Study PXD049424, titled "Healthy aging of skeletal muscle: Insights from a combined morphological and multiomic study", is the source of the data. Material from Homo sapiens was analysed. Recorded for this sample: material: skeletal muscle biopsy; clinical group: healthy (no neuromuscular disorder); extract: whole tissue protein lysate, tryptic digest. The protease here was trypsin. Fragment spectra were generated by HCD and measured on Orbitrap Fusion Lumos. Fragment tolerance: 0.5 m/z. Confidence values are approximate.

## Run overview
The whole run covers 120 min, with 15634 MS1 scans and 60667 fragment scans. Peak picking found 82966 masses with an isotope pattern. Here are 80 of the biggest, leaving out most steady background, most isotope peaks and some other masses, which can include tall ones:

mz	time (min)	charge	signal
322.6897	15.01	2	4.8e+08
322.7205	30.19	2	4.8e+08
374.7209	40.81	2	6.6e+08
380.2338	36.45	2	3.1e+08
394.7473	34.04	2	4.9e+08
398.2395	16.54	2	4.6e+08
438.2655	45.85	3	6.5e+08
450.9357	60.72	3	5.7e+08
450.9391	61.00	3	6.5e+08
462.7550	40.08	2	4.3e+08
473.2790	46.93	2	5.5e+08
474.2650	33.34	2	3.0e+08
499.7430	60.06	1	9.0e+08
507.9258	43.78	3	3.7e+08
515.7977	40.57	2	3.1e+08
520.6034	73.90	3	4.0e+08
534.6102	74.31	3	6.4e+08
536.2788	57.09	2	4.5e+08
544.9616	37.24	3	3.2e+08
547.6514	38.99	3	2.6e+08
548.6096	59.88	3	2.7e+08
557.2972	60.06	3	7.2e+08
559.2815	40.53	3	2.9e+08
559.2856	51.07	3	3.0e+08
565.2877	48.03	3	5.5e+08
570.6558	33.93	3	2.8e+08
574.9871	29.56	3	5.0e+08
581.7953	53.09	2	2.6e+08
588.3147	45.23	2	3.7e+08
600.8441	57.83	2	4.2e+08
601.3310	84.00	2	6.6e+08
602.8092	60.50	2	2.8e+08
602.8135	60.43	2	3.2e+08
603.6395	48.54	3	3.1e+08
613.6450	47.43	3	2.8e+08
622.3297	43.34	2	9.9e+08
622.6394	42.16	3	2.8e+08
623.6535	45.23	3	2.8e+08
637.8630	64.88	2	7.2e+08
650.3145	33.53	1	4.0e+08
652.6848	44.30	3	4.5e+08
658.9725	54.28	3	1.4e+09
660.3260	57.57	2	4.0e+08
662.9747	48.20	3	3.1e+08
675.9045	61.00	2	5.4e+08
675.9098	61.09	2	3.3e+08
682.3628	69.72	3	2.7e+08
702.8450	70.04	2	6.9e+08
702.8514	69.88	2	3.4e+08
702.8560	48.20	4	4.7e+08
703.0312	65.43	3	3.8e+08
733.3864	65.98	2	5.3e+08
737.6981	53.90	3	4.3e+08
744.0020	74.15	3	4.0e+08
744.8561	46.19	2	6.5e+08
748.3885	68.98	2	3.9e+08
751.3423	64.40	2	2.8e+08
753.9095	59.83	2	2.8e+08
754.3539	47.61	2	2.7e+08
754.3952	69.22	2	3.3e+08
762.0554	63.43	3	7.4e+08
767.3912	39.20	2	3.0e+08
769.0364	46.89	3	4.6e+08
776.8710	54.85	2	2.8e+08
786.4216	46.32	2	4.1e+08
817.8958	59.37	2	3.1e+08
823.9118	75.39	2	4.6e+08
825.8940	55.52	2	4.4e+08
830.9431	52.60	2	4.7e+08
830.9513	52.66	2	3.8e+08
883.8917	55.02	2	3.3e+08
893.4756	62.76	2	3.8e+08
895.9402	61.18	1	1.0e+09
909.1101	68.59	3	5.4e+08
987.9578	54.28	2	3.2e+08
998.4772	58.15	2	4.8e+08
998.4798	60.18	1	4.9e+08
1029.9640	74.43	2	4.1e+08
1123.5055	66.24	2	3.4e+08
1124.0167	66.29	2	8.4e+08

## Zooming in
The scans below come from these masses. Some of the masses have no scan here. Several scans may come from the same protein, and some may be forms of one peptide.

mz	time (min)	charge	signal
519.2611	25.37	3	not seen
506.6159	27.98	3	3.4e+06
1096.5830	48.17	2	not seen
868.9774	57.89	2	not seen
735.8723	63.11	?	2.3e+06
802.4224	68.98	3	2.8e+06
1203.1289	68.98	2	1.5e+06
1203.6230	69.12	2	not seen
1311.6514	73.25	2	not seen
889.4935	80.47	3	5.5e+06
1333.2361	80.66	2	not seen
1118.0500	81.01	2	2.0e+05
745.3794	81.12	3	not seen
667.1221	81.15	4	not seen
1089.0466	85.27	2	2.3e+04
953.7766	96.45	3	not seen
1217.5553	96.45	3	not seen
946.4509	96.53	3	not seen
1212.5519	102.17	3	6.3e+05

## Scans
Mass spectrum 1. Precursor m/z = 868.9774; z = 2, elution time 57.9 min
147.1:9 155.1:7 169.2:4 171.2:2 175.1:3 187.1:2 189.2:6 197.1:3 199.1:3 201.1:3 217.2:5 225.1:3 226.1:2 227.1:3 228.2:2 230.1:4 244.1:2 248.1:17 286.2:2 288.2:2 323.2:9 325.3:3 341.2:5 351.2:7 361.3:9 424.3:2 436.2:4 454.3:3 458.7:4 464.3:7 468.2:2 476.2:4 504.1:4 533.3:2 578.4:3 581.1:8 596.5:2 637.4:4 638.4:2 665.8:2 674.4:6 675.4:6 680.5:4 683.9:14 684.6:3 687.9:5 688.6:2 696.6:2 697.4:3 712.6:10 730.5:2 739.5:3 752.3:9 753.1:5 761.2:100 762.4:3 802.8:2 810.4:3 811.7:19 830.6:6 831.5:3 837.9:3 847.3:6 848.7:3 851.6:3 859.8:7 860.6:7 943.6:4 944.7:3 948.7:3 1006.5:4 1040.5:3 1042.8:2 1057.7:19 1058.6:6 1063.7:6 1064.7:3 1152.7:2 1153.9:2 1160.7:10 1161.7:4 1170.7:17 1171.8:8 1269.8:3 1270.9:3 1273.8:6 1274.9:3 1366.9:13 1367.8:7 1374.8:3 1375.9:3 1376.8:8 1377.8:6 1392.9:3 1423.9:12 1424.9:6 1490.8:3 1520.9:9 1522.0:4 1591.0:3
Best hit: DTPGPVLNLRPTDITK
Probability: 0.99
Ions assigned: 147.1: y1, 248.1: y2, 361.3: y3, 476.2: y4, 674.4: y6, 830.6: y7, 943.6: y8, 1057.7: y9, 1170.7: y10, 1269.8: y11, 1366.9: y12, 683.9: y12²⁺, 1423.9: y13, 712.6: y13²⁺, 1520.9: y14, 761.2: y14²⁺, 811.7: y15²⁺, 217.2: b2, 468.2: b5, 1063.7: b10, 1160.7: b11, 1376.8: b13, 1591.0: b15, 1152.7: y10-H2O, 752.3: y14-H2O²⁺, 199.1: b2-H2O, 189.2: a2, 286.2: a3, 831.5: y7 13C, 944.7: y8 13C, 1058.6: y9 13C, 1064.7: b10 13C, 1161.7: b11 13C, 1171.8: y10 13C, 1367.8: y12 13C, 1377.8: b13 13C, 1424.9: y13 13C, 1522.0: y14 13C

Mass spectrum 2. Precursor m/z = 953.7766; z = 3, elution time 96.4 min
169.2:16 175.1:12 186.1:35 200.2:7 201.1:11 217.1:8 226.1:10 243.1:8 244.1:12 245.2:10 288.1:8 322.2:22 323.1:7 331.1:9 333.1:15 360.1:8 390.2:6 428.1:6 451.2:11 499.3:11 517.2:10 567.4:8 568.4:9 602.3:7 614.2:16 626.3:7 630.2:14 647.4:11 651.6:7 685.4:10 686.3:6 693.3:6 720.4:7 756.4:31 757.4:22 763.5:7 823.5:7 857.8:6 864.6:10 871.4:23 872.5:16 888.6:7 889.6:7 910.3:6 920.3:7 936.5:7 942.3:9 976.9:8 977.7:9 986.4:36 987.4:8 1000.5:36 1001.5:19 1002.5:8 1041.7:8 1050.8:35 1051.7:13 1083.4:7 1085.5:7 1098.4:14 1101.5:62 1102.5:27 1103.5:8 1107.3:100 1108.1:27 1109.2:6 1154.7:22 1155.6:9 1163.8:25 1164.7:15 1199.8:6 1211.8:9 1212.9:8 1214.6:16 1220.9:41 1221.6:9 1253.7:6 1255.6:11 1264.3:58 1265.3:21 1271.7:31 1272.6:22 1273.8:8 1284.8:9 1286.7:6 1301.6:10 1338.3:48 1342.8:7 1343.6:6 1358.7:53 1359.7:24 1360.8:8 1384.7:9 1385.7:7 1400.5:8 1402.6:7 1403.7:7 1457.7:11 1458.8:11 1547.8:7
Best hit: ANFSNILENEFTVSGLTEDAAYEFR + a sodium ion in place of a proton (+21.982 Da) (site open)
Probability: 0.90
Ions assigned: 175.1: y1, 322.2: y2, 451.2: y3, 226.1: y3²⁺, 614.2: y4, 685.4: y5, 756.4: y6, 871.4: y7, 1000.5: y8, 1101.5: y9, 1214.6: y10, 1271.7: y11, 1358.7: y12, 1457.7: y13, 1050.8: y18²⁺, 1107.3: y19²⁺, 1163.8: y20²⁺, 1220.9: y21²⁺, 1264.3: y22²⁺, 186.1: b2, 333.1: b3, 647.4: b6, 1301.6: b11, 1402.6: b12, 823.5: b15²⁺, 1083.4: y9-H2O, 1253.7: y11-H2O, 720.4: y13-H2O²⁺, 1041.7: y18-H2O²⁺, 169.2: b2-NH3, 517.2: b5-NH3, 630.2: b6-NH3, 1384.7: b12-H2O, 1154.7: b10 or y20-H2O²⁺, 872.5: y7 13C, 1001.5: y8 13C, 1102.5: y9 13C, 1272.6: y11 13C, 1359.7: y12 13C, 1385.7: b12-H2O 13C, 1403.7: b12 13C, 1458.8: y13 13C

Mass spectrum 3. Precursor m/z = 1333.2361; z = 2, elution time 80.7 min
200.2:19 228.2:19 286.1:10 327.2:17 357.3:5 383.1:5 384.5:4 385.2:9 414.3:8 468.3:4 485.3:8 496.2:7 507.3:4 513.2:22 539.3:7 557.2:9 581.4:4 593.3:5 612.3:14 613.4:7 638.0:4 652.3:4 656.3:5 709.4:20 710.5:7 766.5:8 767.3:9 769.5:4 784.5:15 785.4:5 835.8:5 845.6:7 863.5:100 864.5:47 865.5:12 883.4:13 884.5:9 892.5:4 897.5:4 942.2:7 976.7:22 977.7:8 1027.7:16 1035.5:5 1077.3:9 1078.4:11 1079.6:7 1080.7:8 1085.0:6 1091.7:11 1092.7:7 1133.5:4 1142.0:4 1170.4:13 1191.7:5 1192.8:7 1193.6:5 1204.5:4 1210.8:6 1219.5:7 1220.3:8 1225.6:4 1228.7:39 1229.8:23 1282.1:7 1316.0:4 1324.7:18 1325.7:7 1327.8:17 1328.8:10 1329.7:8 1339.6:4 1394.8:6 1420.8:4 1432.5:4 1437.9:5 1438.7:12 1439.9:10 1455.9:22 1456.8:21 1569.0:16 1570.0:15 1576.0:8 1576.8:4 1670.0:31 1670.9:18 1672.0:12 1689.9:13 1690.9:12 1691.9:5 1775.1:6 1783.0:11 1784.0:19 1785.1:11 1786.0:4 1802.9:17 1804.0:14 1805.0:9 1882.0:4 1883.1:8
Best hit: NIVGEVGDVITIQVHDIPGPPTGPIK
Probability: 0.99
Ions assigned: 357.3: y3, 414.3: y4, 709.4: y7, 766.5: y8, 863.5: y9, 976.7: y10, 1091.7: y11, 1228.7: y12, 1327.8: y13, 1455.9: y14, 1569.0: y15, 1670.0: y16, 1783.0: y17, 1077.3: y21²⁺, 1170.4: y23²⁺, 228.2: b2, 327.2: b3, 513.2: b5, 784.5: b8, 883.4: b9, 1689.9: b16, 1802.9: b17, 1438.7: y14-NH3, 496.2: b5-NH3, 652.3: b7-NH3, 767.3: b8-NH3, 1080.7: b11-NH3, 1192.8: b12-H2O, 1420.8: b14-NH3, 200.2: a2, 485.3: a5, 612.3: b6 or y6, 1027.7: y20²⁺ or b20²⁺, 710.5: y7 13C, 785.4: b8 13C, 864.5: y9 13C, 884.5: b9 13C, 977.7: y10 13C, 1092.7: y11 13C, 1229.8: y12 13C, 1328.8: y13 13C, 1439.9: y14-NH3 13C, 1456.8: y14 13C, 1570.0: y15 13C, 1670.9: y16 13C, 1690.9: b16 13C, 1804.0: b17 13C

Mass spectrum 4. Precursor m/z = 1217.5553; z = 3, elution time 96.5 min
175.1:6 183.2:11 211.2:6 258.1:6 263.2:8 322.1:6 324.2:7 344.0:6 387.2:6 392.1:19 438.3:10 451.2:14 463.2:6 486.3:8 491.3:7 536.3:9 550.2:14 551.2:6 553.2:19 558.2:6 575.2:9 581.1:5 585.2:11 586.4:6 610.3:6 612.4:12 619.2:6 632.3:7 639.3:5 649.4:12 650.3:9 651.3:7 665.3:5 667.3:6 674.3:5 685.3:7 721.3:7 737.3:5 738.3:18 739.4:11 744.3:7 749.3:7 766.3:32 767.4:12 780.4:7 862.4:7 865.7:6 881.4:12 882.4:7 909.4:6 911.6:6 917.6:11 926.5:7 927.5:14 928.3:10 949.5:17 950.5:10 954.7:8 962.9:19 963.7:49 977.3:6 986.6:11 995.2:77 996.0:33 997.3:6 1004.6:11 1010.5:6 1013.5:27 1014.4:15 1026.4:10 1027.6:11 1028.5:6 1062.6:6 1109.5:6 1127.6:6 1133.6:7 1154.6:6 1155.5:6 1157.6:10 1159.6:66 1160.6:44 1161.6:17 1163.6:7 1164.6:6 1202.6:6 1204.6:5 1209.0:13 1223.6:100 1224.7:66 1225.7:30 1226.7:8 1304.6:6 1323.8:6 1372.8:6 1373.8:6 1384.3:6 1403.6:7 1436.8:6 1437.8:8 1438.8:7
Best hit: FDEVSSDFVTFSWDPPENDGGVPISNYVVEM[Oxidation]R
Probability: 0.90
Ions assigned: 175.1: y1, 322.1: y2, 451.2: y3, 550.2: y4, 649.4: y5, 926.5: y7, 1013.5: y8, 1223.6: y10, 612.4: y10²⁺, 1436.8: y13, 995.2: y18²⁺, 263.2: b2, 392.1: b3, 491.3: b4, 665.3: b6, 780.4: b7, 927.5: b8, 1026.4: b9, 632.3: y5-NH3, 551.2: y4 13C, 1014.4: y8 13C, 1224.7: y10 13C

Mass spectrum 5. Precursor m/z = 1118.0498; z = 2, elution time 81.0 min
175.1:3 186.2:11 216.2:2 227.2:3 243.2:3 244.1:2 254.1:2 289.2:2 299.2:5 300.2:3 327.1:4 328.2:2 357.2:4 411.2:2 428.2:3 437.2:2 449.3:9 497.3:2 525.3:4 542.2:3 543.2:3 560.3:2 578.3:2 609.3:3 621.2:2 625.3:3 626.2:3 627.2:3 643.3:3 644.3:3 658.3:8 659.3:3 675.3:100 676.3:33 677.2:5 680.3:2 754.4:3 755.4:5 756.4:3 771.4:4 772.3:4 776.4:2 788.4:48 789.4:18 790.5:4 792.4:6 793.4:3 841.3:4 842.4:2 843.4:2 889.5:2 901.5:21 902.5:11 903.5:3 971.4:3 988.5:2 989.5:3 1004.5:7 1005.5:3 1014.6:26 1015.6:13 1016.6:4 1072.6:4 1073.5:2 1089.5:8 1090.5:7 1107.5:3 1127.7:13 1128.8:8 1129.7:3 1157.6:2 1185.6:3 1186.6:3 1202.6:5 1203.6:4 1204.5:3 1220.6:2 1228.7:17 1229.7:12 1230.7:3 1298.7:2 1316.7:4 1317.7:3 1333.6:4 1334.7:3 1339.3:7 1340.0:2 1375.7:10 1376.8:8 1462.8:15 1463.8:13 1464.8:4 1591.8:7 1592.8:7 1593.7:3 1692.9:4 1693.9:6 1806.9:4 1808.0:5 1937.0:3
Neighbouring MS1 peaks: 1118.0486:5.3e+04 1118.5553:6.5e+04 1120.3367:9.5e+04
Best hit: ANIENTESFTLLIIPEC[Carbamidomethyl]NR selected as M+1
Probability: 0.50
Ions assigned: 175.1: y1, 289.2: y2, 449.3: y3, 578.3: y4, 675.3: y5, 788.4: y6, 901.5: y7, 1014.6: y8, 1127.7: y9, 1228.7: y10, 1375.7: y11, 1462.8: y12, 1591.8: y13, 1692.9: y14, 1806.9: y15, 186.2: b2, 299.2: b3, 428.2: b4, 542.2: b5, 643.3: b6, 772.3: b7, 1107.5: b10, 1220.6: b11, 1333.6: b12, 560.3: y4-H2O, 658.3: y5-NH3, 771.4: y6-NH3, 411.2: b4-NH3, 525.3: b5-NH3, 625.3: b6-H2O, 626.2: b6-NH3, 754.4: b7-H2O, 755.4: b7-NH3, 841.3: b8-H2O, 988.5: b9-H2O, 989.5: b9-NH3, 1089.5: b10-H2O, 1202.6: b11-H2O, 1316.7: b12-NH3, 659.3: y5-NH3 13C, 676.3: y5 13C, 756.4: b7-NH3 13C, 789.4: y6 13C, 902.5: y7 13C, 1015.6: y8 13C, 1128.8: y9 13C, 1229.7: y10 13C, 1317.7: b12-NH3 13C, 1334.7: b12 13C, 1376.8: y11 13C, 1463.8: y12 13C, 1592.8: y13 13C, 1808.0: y15 13C

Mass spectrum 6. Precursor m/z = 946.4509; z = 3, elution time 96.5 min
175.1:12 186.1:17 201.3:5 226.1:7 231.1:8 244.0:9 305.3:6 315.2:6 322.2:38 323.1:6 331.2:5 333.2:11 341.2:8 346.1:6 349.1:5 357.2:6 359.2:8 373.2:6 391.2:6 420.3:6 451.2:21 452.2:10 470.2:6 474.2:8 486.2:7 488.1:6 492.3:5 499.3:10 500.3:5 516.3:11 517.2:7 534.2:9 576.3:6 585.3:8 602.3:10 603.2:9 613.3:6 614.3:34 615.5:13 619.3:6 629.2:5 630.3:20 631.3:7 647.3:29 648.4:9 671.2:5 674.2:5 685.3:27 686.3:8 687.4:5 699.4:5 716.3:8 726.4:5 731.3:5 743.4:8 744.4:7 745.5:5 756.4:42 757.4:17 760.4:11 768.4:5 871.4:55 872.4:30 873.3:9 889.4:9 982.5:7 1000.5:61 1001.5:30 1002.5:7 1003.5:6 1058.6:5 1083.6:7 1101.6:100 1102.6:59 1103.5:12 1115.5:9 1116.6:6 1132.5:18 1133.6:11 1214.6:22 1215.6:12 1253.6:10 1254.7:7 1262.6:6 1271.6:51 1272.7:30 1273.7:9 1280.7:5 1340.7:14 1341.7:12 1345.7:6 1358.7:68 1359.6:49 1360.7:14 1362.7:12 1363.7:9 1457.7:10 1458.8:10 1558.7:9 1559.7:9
Relative to scan 2, the neutral mass is about 21.98 Da lighter. Recurring here: scan 2's y6, y7, y8, y9, y10, y11, y12 and y13.
Best hit: ANFSNILENEFTVSGLTEDAAYEFR
Probability: 0.99
Ions assigned: 175.1: y1, 322.2: y2, 451.2: y3, 226.1: y3²⁺, 614.3: y4, 685.3: y5, 756.4: y6, 871.4: y7, 1000.5: y8, 1101.6: y9, 1214.6: y10, 1271.6: y11, 1358.7: y12, 1457.7: y13, 1558.7: y14, 186.1: b2, 333.2: b3, 420.3: b4, 534.2: b5, 647.3: b6, 760.4: b7, 889.4: b8, 1003.5: b9, 1132.5: b10, 982.5: y8-H2O, 1083.6: y9-H2O, 1340.7: y12-H2O, 315.2: b3-H2O, 516.3: b5-H2O, 630.3: b6-NH3, 743.4: b7-NH3, 1115.5: b10-NH3, 1262.6: b11-NH3, 1362.7: b12-H2O, 731.3: b13-H2O²⁺, 615.5: y4 13C, 631.3: b6-NH3 13C, 648.4: b6 13C, 686.3: y5 13C, 757.4: y6 13C, 872.4: y7 13C, 1001.5: y8 13C, 1102.6: y9 13C, 1116.6: b10-NH3 13C, 1133.6: b10 13C, 1215.6: y10 13C, 1272.7: y11 13C, 1341.7: y12-H2O 13C, 1359.6: y12 13C, 1363.7: b12-H2O 13C, 1458.8: y13 13C, 1559.7: y14 13C

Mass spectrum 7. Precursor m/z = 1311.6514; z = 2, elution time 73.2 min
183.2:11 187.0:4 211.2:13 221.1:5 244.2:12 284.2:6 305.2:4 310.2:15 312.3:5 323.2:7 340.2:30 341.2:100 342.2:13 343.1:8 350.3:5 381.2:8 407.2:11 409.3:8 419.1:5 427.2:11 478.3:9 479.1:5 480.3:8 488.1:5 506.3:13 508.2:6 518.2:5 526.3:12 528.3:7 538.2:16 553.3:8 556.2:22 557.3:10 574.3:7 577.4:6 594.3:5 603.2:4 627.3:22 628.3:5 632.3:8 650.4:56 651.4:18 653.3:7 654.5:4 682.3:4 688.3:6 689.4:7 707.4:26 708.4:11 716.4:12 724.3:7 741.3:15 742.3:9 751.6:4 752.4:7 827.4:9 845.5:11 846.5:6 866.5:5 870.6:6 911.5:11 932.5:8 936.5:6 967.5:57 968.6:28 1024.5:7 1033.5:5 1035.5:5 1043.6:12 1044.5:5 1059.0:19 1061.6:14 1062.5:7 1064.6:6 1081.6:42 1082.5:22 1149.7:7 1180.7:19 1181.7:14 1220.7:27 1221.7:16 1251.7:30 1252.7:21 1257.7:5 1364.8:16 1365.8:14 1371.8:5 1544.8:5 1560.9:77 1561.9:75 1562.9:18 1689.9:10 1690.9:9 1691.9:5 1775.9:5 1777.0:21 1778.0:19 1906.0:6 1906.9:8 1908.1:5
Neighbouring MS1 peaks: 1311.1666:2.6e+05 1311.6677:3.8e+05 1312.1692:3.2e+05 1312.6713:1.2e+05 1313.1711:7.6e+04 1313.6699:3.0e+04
Best hit: YGVGEPLESEPVLAVN[Deamidated]PYGPPDPPK
Probability: 0.80
Ions assigned: 244.2: y2, 341.2: y3, 553.3: y5, 650.4: y6, 707.4: y7, 870.6: y8, 967.5: y9, 1082.5: y10, 1252.7: y12, 1365.8: y13, 1561.9: y15, 1778.0: y17, 221.1: b2, 506.3: b5, 603.2: b6, 716.4: b7, 845.5: b8, 932.5: b9, 1061.6: b10, 1257.7: b12, 323.2: y3-H2O, 632.3: y6-H2O, 689.4: y7-H2O, 1064.6: y10-H2O, 1544.8: y15-NH3, 827.4: b8-H2O, 1043.6: b10-H2O, 478.3: a5, 1033.5: a10, 651.4: y6 13C, 708.4: y7 13C, 846.5: b8 13C, 968.6: y9 13C, 1062.5: b10 13C, 1562.9: y15 13C

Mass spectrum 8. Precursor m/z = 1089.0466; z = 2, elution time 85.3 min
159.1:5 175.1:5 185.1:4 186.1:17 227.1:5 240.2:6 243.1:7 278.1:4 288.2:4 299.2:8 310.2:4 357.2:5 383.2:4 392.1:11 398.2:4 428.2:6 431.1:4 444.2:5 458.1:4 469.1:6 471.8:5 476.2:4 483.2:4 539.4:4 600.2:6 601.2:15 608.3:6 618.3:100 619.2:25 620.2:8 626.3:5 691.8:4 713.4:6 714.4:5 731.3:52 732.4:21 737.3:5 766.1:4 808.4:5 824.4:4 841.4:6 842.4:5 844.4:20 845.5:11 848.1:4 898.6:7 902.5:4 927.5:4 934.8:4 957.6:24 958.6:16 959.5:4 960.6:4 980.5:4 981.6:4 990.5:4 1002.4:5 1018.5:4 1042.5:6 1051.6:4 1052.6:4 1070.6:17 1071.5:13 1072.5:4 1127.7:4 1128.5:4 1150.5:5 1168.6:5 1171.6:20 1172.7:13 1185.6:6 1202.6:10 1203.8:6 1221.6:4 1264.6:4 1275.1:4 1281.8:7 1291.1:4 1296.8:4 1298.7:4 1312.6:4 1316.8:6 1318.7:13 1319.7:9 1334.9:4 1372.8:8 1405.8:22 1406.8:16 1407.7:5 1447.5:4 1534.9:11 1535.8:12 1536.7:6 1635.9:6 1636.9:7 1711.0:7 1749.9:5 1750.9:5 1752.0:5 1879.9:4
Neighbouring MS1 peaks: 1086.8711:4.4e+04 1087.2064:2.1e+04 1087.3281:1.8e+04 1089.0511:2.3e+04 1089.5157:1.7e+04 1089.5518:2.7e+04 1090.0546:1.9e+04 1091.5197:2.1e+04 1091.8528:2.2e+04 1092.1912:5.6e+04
Best hit: ANIENTESFTLLIIPECNR
Probability: 0.99
Ions assigned: 175.1: y1, 392.1: y3, 618.3: y5, 731.3: y6, 844.4: y7, 957.6: y8, 1070.6: y9, 1171.6: y10, 1318.7: y11, 1405.8: y12, 1534.9: y13, 1635.9: y14, 1749.9: y15, 186.1: b2, 299.2: b3, 428.2: b4, 600.2: y5-H2O, 601.2: y5-NH3, 713.4: y6-H2O, 626.3: b6-NH3, 841.4: b8-H2O, 1202.6: b11-H2O, 619.2: y5 13C, 732.4: y6 13C, 845.5: y7 13C, 958.6: y8 13C, 1071.5: y9 13C, 1172.7: y10 13C, 1319.7: y11 13C, 1406.8: y12 13C, 1535.8: y13 13C, 1636.9: y14 13C, 1750.9: y15 13C

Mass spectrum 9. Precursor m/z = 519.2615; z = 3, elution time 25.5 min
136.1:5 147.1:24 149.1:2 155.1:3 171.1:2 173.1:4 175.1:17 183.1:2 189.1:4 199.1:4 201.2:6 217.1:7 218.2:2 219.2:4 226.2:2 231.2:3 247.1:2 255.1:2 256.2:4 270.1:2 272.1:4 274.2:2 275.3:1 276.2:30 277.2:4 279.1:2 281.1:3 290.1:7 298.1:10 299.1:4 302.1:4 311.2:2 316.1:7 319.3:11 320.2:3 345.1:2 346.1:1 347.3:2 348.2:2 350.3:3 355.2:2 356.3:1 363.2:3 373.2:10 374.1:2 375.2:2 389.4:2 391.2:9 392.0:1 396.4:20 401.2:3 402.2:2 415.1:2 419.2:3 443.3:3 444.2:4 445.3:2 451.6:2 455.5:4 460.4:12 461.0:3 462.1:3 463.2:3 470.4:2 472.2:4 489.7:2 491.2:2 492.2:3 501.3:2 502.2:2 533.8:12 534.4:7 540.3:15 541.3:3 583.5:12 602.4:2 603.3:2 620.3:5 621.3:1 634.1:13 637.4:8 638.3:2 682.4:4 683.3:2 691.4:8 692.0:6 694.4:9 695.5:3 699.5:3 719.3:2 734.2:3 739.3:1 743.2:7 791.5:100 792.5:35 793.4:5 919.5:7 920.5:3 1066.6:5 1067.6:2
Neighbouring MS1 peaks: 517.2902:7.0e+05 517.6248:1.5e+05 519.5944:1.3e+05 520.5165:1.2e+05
Best hit: ACDTVFKPGPPGNPR
Probability: 0.99
Ions assigned: 443.3: y4, 540.3: y5, 694.4: y7, 791.5: y8, 396.4: y8²⁺, 1066.6: y10, 533.8: y10²⁺, 583.5: y11²⁺, 290.1: b3, 391.2: b4, 373.2: b4-H2O, 472.2: b5-H2O, 147.1: a2, 175.1: b2 or y1, 319.3: y6²⁺ or b6²⁺, 460.4: b9²⁺ or y9²⁺, 634.1: y12²⁺ or b13-H2O²⁺, 374.1: b4-H2O 13C, 541.3: y5 13C, 695.5: y7 13C, 792.5: y8 13C, 1067.6: y10 13C

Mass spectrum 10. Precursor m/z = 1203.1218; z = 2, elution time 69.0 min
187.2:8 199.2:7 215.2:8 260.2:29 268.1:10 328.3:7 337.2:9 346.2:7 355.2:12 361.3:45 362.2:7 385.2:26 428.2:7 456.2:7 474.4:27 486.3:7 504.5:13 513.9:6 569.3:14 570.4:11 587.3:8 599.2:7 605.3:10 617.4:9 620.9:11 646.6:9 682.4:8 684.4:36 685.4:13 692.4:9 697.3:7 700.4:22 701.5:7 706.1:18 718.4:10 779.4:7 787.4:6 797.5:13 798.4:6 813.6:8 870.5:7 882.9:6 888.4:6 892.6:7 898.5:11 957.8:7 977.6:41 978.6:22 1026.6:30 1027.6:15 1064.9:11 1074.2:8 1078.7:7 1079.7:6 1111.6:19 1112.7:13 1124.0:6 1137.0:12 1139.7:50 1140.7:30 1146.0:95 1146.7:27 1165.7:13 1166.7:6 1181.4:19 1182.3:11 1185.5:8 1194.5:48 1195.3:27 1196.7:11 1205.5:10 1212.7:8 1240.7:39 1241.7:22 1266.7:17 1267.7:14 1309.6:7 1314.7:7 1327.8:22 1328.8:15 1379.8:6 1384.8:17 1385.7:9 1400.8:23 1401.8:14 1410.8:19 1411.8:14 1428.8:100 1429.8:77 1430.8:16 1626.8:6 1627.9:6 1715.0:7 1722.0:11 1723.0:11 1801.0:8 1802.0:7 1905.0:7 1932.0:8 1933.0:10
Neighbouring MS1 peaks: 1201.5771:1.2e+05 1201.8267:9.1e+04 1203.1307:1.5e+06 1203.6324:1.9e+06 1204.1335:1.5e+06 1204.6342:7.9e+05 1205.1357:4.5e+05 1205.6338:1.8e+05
Best hit: DIRPSDITQITSTPTSSMLTIK
Probability: 0.90
Ions assigned: 260.2: y2, 361.3: y3, 474.4: y4, 605.3: y5, 692.4: y6, 977.6: y9, 1078.7: y10, 1165.7: y11, 1266.7: y12, 1379.8: y13, 1722.0: y16, 1146.0: y21²⁺, 385.2: b3, 569.3: b5, 684.4: b6, 797.5: b7, 898.5: b8, 1026.6: b9, 1139.7: b10, 1240.7: b11, 620.9: b11²⁺, 1327.8: b12, 1428.8: b13, 1626.8: b15, 1801.0: b17, 1932.0: b18, 1309.6: b12-H2O, 1410.8: b13-H2O, 870.5: a8, 1111.6: a10, 1212.7: a11, 1400.8: a13, 1194.5: p-H2O²⁺, 362.2: y3 13C, 685.4: b6 13C, 798.4: b7 13C, 978.6: y9 13C, 1027.6: b9 13C, 1140.7: b10 13C, 1166.7: y11 13C, 1241.7: b11 13C, 1267.7: y12 13C, 1328.8: b12 13C, 1429.8: b13 13C, 1627.9: b15 13C, 1723.0: y16 13C, 1802.0: b17 13C, 1933.0: b18 13C

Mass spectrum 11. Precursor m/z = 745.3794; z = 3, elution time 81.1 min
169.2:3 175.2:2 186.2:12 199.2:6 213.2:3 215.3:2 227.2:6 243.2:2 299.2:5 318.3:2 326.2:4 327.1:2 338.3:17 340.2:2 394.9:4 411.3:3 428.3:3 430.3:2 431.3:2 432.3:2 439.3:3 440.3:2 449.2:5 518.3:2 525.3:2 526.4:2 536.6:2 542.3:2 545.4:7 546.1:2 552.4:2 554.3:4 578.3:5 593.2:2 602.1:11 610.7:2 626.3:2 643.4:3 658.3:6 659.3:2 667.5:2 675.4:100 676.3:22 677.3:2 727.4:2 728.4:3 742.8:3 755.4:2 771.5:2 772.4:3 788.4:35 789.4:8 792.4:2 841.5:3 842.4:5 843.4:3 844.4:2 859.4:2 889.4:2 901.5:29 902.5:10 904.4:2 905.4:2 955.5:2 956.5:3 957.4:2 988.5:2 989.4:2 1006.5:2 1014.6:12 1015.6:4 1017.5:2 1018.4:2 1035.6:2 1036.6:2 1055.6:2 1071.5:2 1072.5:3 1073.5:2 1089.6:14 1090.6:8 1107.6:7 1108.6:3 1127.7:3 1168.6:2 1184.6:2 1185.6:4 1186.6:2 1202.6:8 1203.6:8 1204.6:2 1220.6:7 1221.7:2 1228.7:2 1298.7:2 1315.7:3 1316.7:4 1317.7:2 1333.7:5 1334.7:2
Compared with scan 8, the neutral mass is about 57.04 Da heavier. Shared peaks include scan 8's b2, b3 and b4. Shifted by that mass: that scan's y3 to 449.2, y5 to 675.4, y6 to 788.4, y7 to 901.5, y8 to 1014.6.
Best hit: ANIENTESFTLLIIPEC[Carbamidomethyl]NR
Probability: 0.99
Ions assigned: 449.2: y3, 578.3: y4, 675.4: y5, 338.3: y5²⁺, 788.4: y6, 901.5: y7, 1014.6: y8, 1127.7: y9, 1228.7: y10, 186.2: b2, 299.2: b3, 428.3: b4, 542.3: b5, 643.4: b6, 772.4: b7, 859.4: b8, 1006.5: b9, 1107.6: b10, 554.3: b10²⁺, 1220.6: b11, 1333.7: b12, 169.2: b2-NH3, 525.3: b5-NH3, 841.5: b8-H2O, 842.4: b8-NH3, 988.5: b9-H2O, 1089.6: b10-H2O, 1202.6: b11-H2O, 602.1: b11-H2O²⁺, 1315.7: b12-H2O, 1316.7: b12-NH3, 676.3: y5 13C, 789.4: y6 13C, 843.4: b8-NH3 13C, 902.5: y7 13C, 1015.6: y8 13C, 1108.6: b10 13C, 1221.7: b11 13C, 1317.7: b12-NH3 13C, 1334.7: b12 13C

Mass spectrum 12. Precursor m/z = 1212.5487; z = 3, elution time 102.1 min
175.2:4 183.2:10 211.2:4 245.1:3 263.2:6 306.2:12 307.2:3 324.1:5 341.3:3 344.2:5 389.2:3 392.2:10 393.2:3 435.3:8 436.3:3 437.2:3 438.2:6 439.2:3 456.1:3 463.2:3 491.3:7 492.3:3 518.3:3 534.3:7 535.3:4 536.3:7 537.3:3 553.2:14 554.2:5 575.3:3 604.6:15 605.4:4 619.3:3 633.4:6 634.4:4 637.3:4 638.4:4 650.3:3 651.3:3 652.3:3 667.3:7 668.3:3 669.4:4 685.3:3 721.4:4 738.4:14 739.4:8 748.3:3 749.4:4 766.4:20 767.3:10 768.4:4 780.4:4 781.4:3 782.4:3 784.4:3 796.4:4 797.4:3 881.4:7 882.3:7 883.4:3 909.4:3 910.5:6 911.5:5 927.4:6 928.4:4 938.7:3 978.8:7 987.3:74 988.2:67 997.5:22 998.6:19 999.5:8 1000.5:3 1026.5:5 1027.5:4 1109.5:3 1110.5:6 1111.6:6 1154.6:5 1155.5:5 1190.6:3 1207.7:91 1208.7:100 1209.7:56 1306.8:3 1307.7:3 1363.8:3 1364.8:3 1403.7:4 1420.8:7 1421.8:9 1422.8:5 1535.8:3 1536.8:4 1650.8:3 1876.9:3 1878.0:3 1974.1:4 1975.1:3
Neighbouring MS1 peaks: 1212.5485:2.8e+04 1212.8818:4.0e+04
Relative to scan 4, the neutral mass is about 15.02 Da lighter. Shared peaks include that scan's b2, b3, b4, b7, b8, b9 and y1. Shifted by that mass, divided by the ion's charge: scan 4's y10 to 1208.7, y13 to 1421.8, y18²⁺ to 987.3.
Best hit: FDEVSSDFVTFSWDPPENDGGVPISN[Deamidated]YVVEMR
Probability: 0.60
Runners-up: FDEVSSDFVTFSWDPPEN[Deamidated]DGGVPISNYVVEMR [0.30]
Localization is not certain.
Ions assigned (best match): 175.2: y1, 306.2: y2, 435.3: y3, 534.3: y4, 633.4: y5, 796.4: y6, 1208.7: y10, 1307.7: y11, 1364.8: y12, 1421.8: y13, 1536.8: y14, 1650.8: y15, 1876.9: y17, 1974.1: y18, 987.3: y18²⁺, 263.2: b2, 392.2: b3, 491.3: b4, 780.4: b7, 927.4: b8, 1026.5: b9, 1190.6: y10-H2O, 245.1: b2-H2O, 909.4: b8-H2O, 1109.5: b10-H2O, 463.2: a4, 393.2: b3 13C, 436.3: y3 13C, 492.3: b4 13C, 781.4: b7 13C, 928.4: b8 13C, 1027.5: b9 13C, 1209.7: y10 13C, 1422.8: y13 13C, 1878.0: y17 13C, 1975.1: y18 13C

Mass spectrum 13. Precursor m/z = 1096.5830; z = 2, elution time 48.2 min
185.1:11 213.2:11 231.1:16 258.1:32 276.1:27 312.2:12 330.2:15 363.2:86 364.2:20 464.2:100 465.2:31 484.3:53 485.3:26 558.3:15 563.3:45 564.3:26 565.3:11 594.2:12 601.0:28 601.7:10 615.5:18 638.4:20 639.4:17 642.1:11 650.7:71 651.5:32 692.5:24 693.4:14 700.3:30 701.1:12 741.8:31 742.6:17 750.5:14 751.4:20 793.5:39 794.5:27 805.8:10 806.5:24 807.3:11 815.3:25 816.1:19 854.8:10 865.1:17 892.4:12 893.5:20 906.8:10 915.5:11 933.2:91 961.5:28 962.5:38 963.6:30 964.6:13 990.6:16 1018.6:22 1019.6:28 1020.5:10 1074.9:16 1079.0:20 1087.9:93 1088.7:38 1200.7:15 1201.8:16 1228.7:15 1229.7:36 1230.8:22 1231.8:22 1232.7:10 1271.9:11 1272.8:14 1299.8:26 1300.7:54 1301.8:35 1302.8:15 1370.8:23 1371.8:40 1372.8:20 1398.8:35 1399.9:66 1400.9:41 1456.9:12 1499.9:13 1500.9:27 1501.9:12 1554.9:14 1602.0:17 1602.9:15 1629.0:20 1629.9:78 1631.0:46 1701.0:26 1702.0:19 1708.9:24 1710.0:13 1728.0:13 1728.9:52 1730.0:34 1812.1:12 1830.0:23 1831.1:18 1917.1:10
Best hit: no confident match

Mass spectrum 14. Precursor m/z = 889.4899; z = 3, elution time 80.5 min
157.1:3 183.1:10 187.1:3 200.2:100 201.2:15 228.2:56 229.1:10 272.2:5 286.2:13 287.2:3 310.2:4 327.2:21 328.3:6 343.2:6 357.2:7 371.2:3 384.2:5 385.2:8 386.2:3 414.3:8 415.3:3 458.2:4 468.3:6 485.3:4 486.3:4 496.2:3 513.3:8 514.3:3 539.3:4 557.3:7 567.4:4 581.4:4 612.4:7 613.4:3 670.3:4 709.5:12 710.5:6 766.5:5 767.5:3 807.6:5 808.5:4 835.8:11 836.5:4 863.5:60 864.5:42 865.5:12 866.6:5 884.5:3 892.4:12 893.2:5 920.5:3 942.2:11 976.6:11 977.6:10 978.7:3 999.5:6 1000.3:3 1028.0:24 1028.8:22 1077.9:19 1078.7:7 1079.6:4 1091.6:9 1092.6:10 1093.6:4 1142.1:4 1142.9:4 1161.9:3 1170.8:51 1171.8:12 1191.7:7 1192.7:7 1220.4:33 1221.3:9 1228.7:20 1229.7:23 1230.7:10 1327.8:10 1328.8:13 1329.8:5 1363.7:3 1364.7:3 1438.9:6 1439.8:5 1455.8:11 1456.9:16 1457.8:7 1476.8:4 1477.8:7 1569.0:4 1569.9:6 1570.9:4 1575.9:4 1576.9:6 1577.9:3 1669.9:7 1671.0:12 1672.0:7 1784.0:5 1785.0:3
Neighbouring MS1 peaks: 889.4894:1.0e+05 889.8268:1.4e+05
Relative to scan 3, this peptide measures about 0.99 Da heavier. Recurring here: that scan's y7, y8, y9, y10, y11, y12, y13 and y23²⁺.
Best hit: NIVGEVGDVITIQ[Deamidated]VHDIPGPPTGPIK
Probability: 0.80
Ions assigned: 357.2: y3, 414.3: y4, 709.5: y7, 766.5: y8, 863.5: y9, 976.6: y10, 1091.6: y11, 1228.7: y12, 1327.8: y13, 1456.9: y14, 1569.9: y15, 1671.0: y16, 835.8: y16²⁺, 1784.0: y17, 892.4: y17²⁺, 999.5: y19²⁺, 1077.9: y21²⁺, 1142.1: y22²⁺, 1170.8: y23²⁺, 1220.4: y24²⁺, 228.2: b2, 327.2: b3, 384.2: b4, 513.3: b5, 1438.9: b14, 1575.9: b15, 310.2: b3-NH3, 496.2: b5-NH3, 200.2: a2, 485.3: a5, 942.2: y18²⁺ or b18-H2O²⁺, 1028.0: y20²⁺ or b20²⁺, 415.3: y4 13C, 514.3: b5 13C, 710.5: y7 13C, 864.5: y9 13C, 1439.8: b14 13C, 1457.8: y14 13C, 1570.9: y15 13C, 1672.0: y16 13C, 1785.0: y17 13C

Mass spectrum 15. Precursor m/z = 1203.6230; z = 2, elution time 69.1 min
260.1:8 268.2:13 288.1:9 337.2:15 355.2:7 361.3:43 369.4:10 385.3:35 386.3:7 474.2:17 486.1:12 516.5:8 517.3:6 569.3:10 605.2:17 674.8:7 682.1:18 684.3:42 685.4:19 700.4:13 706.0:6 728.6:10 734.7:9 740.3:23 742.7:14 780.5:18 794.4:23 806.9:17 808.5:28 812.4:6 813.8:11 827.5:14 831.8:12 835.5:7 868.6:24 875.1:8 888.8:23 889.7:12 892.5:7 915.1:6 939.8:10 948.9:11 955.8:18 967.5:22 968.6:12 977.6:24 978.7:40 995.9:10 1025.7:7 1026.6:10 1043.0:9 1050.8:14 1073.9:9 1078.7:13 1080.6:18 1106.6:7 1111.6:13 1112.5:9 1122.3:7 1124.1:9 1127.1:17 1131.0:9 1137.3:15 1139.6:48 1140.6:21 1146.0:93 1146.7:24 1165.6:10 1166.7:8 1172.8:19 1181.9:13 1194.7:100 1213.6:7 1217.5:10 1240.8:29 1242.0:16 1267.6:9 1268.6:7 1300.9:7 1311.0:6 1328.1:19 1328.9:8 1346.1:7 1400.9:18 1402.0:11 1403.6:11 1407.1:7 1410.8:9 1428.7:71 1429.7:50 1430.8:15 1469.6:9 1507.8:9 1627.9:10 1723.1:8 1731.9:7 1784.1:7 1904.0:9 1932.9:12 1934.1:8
Best hit: unknown

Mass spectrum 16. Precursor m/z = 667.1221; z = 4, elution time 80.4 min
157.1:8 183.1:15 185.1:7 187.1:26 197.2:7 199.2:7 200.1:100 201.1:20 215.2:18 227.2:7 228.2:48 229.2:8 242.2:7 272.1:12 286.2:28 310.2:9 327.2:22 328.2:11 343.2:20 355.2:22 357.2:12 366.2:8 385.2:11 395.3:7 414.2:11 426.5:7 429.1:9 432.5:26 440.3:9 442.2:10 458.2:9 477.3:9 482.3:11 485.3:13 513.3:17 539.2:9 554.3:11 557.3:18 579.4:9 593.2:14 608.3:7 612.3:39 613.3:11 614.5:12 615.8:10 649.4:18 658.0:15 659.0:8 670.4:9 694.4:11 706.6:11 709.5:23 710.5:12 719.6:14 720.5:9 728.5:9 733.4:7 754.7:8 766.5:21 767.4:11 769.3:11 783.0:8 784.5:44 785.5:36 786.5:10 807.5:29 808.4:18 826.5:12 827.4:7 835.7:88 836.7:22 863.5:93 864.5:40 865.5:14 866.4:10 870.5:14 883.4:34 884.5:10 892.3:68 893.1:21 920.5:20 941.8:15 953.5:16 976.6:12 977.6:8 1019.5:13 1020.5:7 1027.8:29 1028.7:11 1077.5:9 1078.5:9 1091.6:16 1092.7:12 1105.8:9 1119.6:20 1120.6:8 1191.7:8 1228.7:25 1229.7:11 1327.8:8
The same neutral mass as scan 3, at another charge and at about the same time. Shared peaks include scan 3's y4, y7, y8, y9, y10, y11, y12 and y13.
Best hit: NIVGEVGDVITIQVHDIPGPPTGPIK
Probability: 0.99
Ions assigned: 357.2: y3, 414.2: y4, 709.5: y7, 355.2: y7²⁺, 766.5: y8, 863.5: y9, 432.5: y9²⁺, 976.6: y10, 1091.6: y11, 1228.7: y12, 1327.8: y13, 728.5: y14²⁺, 835.7: y16²⁺, 892.3: y17²⁺, 228.2: b2, 327.2: b3, 513.3: b5, 784.5: b8, 883.4: b9, 242.2: y2-H2O, 310.2: b3-NH3, 200.1: a2, 485.3: a5, 612.3: b6 or y6, 719.6: b14²⁺ or y14-H2O²⁺, 941.8: y18²⁺ or b18-H2O²⁺, 1027.8: y20²⁺ or b20²⁺, 710.5: y7 13C, 864.5: y9 13C, 884.5: b9 13C, 977.6: y10 13C, 1092.7: y11 13C, 1229.7: y12 13C

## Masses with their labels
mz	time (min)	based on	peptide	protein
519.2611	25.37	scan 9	ACDTVFKPGPPGNPR	TTN
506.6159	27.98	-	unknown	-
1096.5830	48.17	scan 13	unknown	-
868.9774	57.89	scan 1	DTPGPVLNLRPTDITK	TTN
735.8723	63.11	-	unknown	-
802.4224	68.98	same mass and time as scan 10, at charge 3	DIRPSDITQITSTPTSSMLTIK	TTN
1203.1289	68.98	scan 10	DIRPSDITQITSTPTSSMLTIK	TTN
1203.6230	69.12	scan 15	unknown	-
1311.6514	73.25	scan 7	YGVGEPLESEPVLAVN[Deamidated]PYGPPDPPK (uncertain)	TTN, if the peptide is right
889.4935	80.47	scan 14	NIVGEVGDVITIQ[Deamidated]VHDIPGPPTGPIK (uncertain)	TTN, if the peptide is right
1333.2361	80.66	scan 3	NIVGEVGDVITIQVHDIPGPPTGPIK	TTN
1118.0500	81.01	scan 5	ANIENTESFTLLIIPEC[Carbamidomethyl]NR selected as M+1 (uncertain)	TTN, if the peptide is right
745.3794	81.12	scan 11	ANIENTESFTLLIIPEC[Carbamidomethyl]NR	TTN
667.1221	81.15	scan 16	NIVGEVGDVITIQVHDIPGPPTGPIK	TTN
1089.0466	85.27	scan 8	ANIENTESFTLLIIPECNR	TTN
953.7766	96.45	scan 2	ANFSNILENEFTVSGLTEDAAYEFR plus a sodium ion in place of a proton (+21.982 Da), site not determined	TTN
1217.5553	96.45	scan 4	FDEVSSDFVTFSWDPPENDGGVPISNYVVEM[Oxidation]R	TTN
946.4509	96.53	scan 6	ANFSNILENEFTVSGLTEDAAYEFR	TTN
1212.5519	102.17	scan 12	FDEVSSDFVTFSWDPPENDGGVPISN[Deamidated]YVVEMR (site uncertain)	TTN

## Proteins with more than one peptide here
- Scans 1, 2, 3, 4, 6, 8, 9, 10, 11, 12 and 16: 7 peptides of Titin (TTN, Q8WZ42). These scans cover residues 21346-21367, 21748-21766, 21793-21808, 22069-22126, 22333-22357 and 22676-22690 of its 34350 residues. Scans 5, 7 and 14 may belong here too.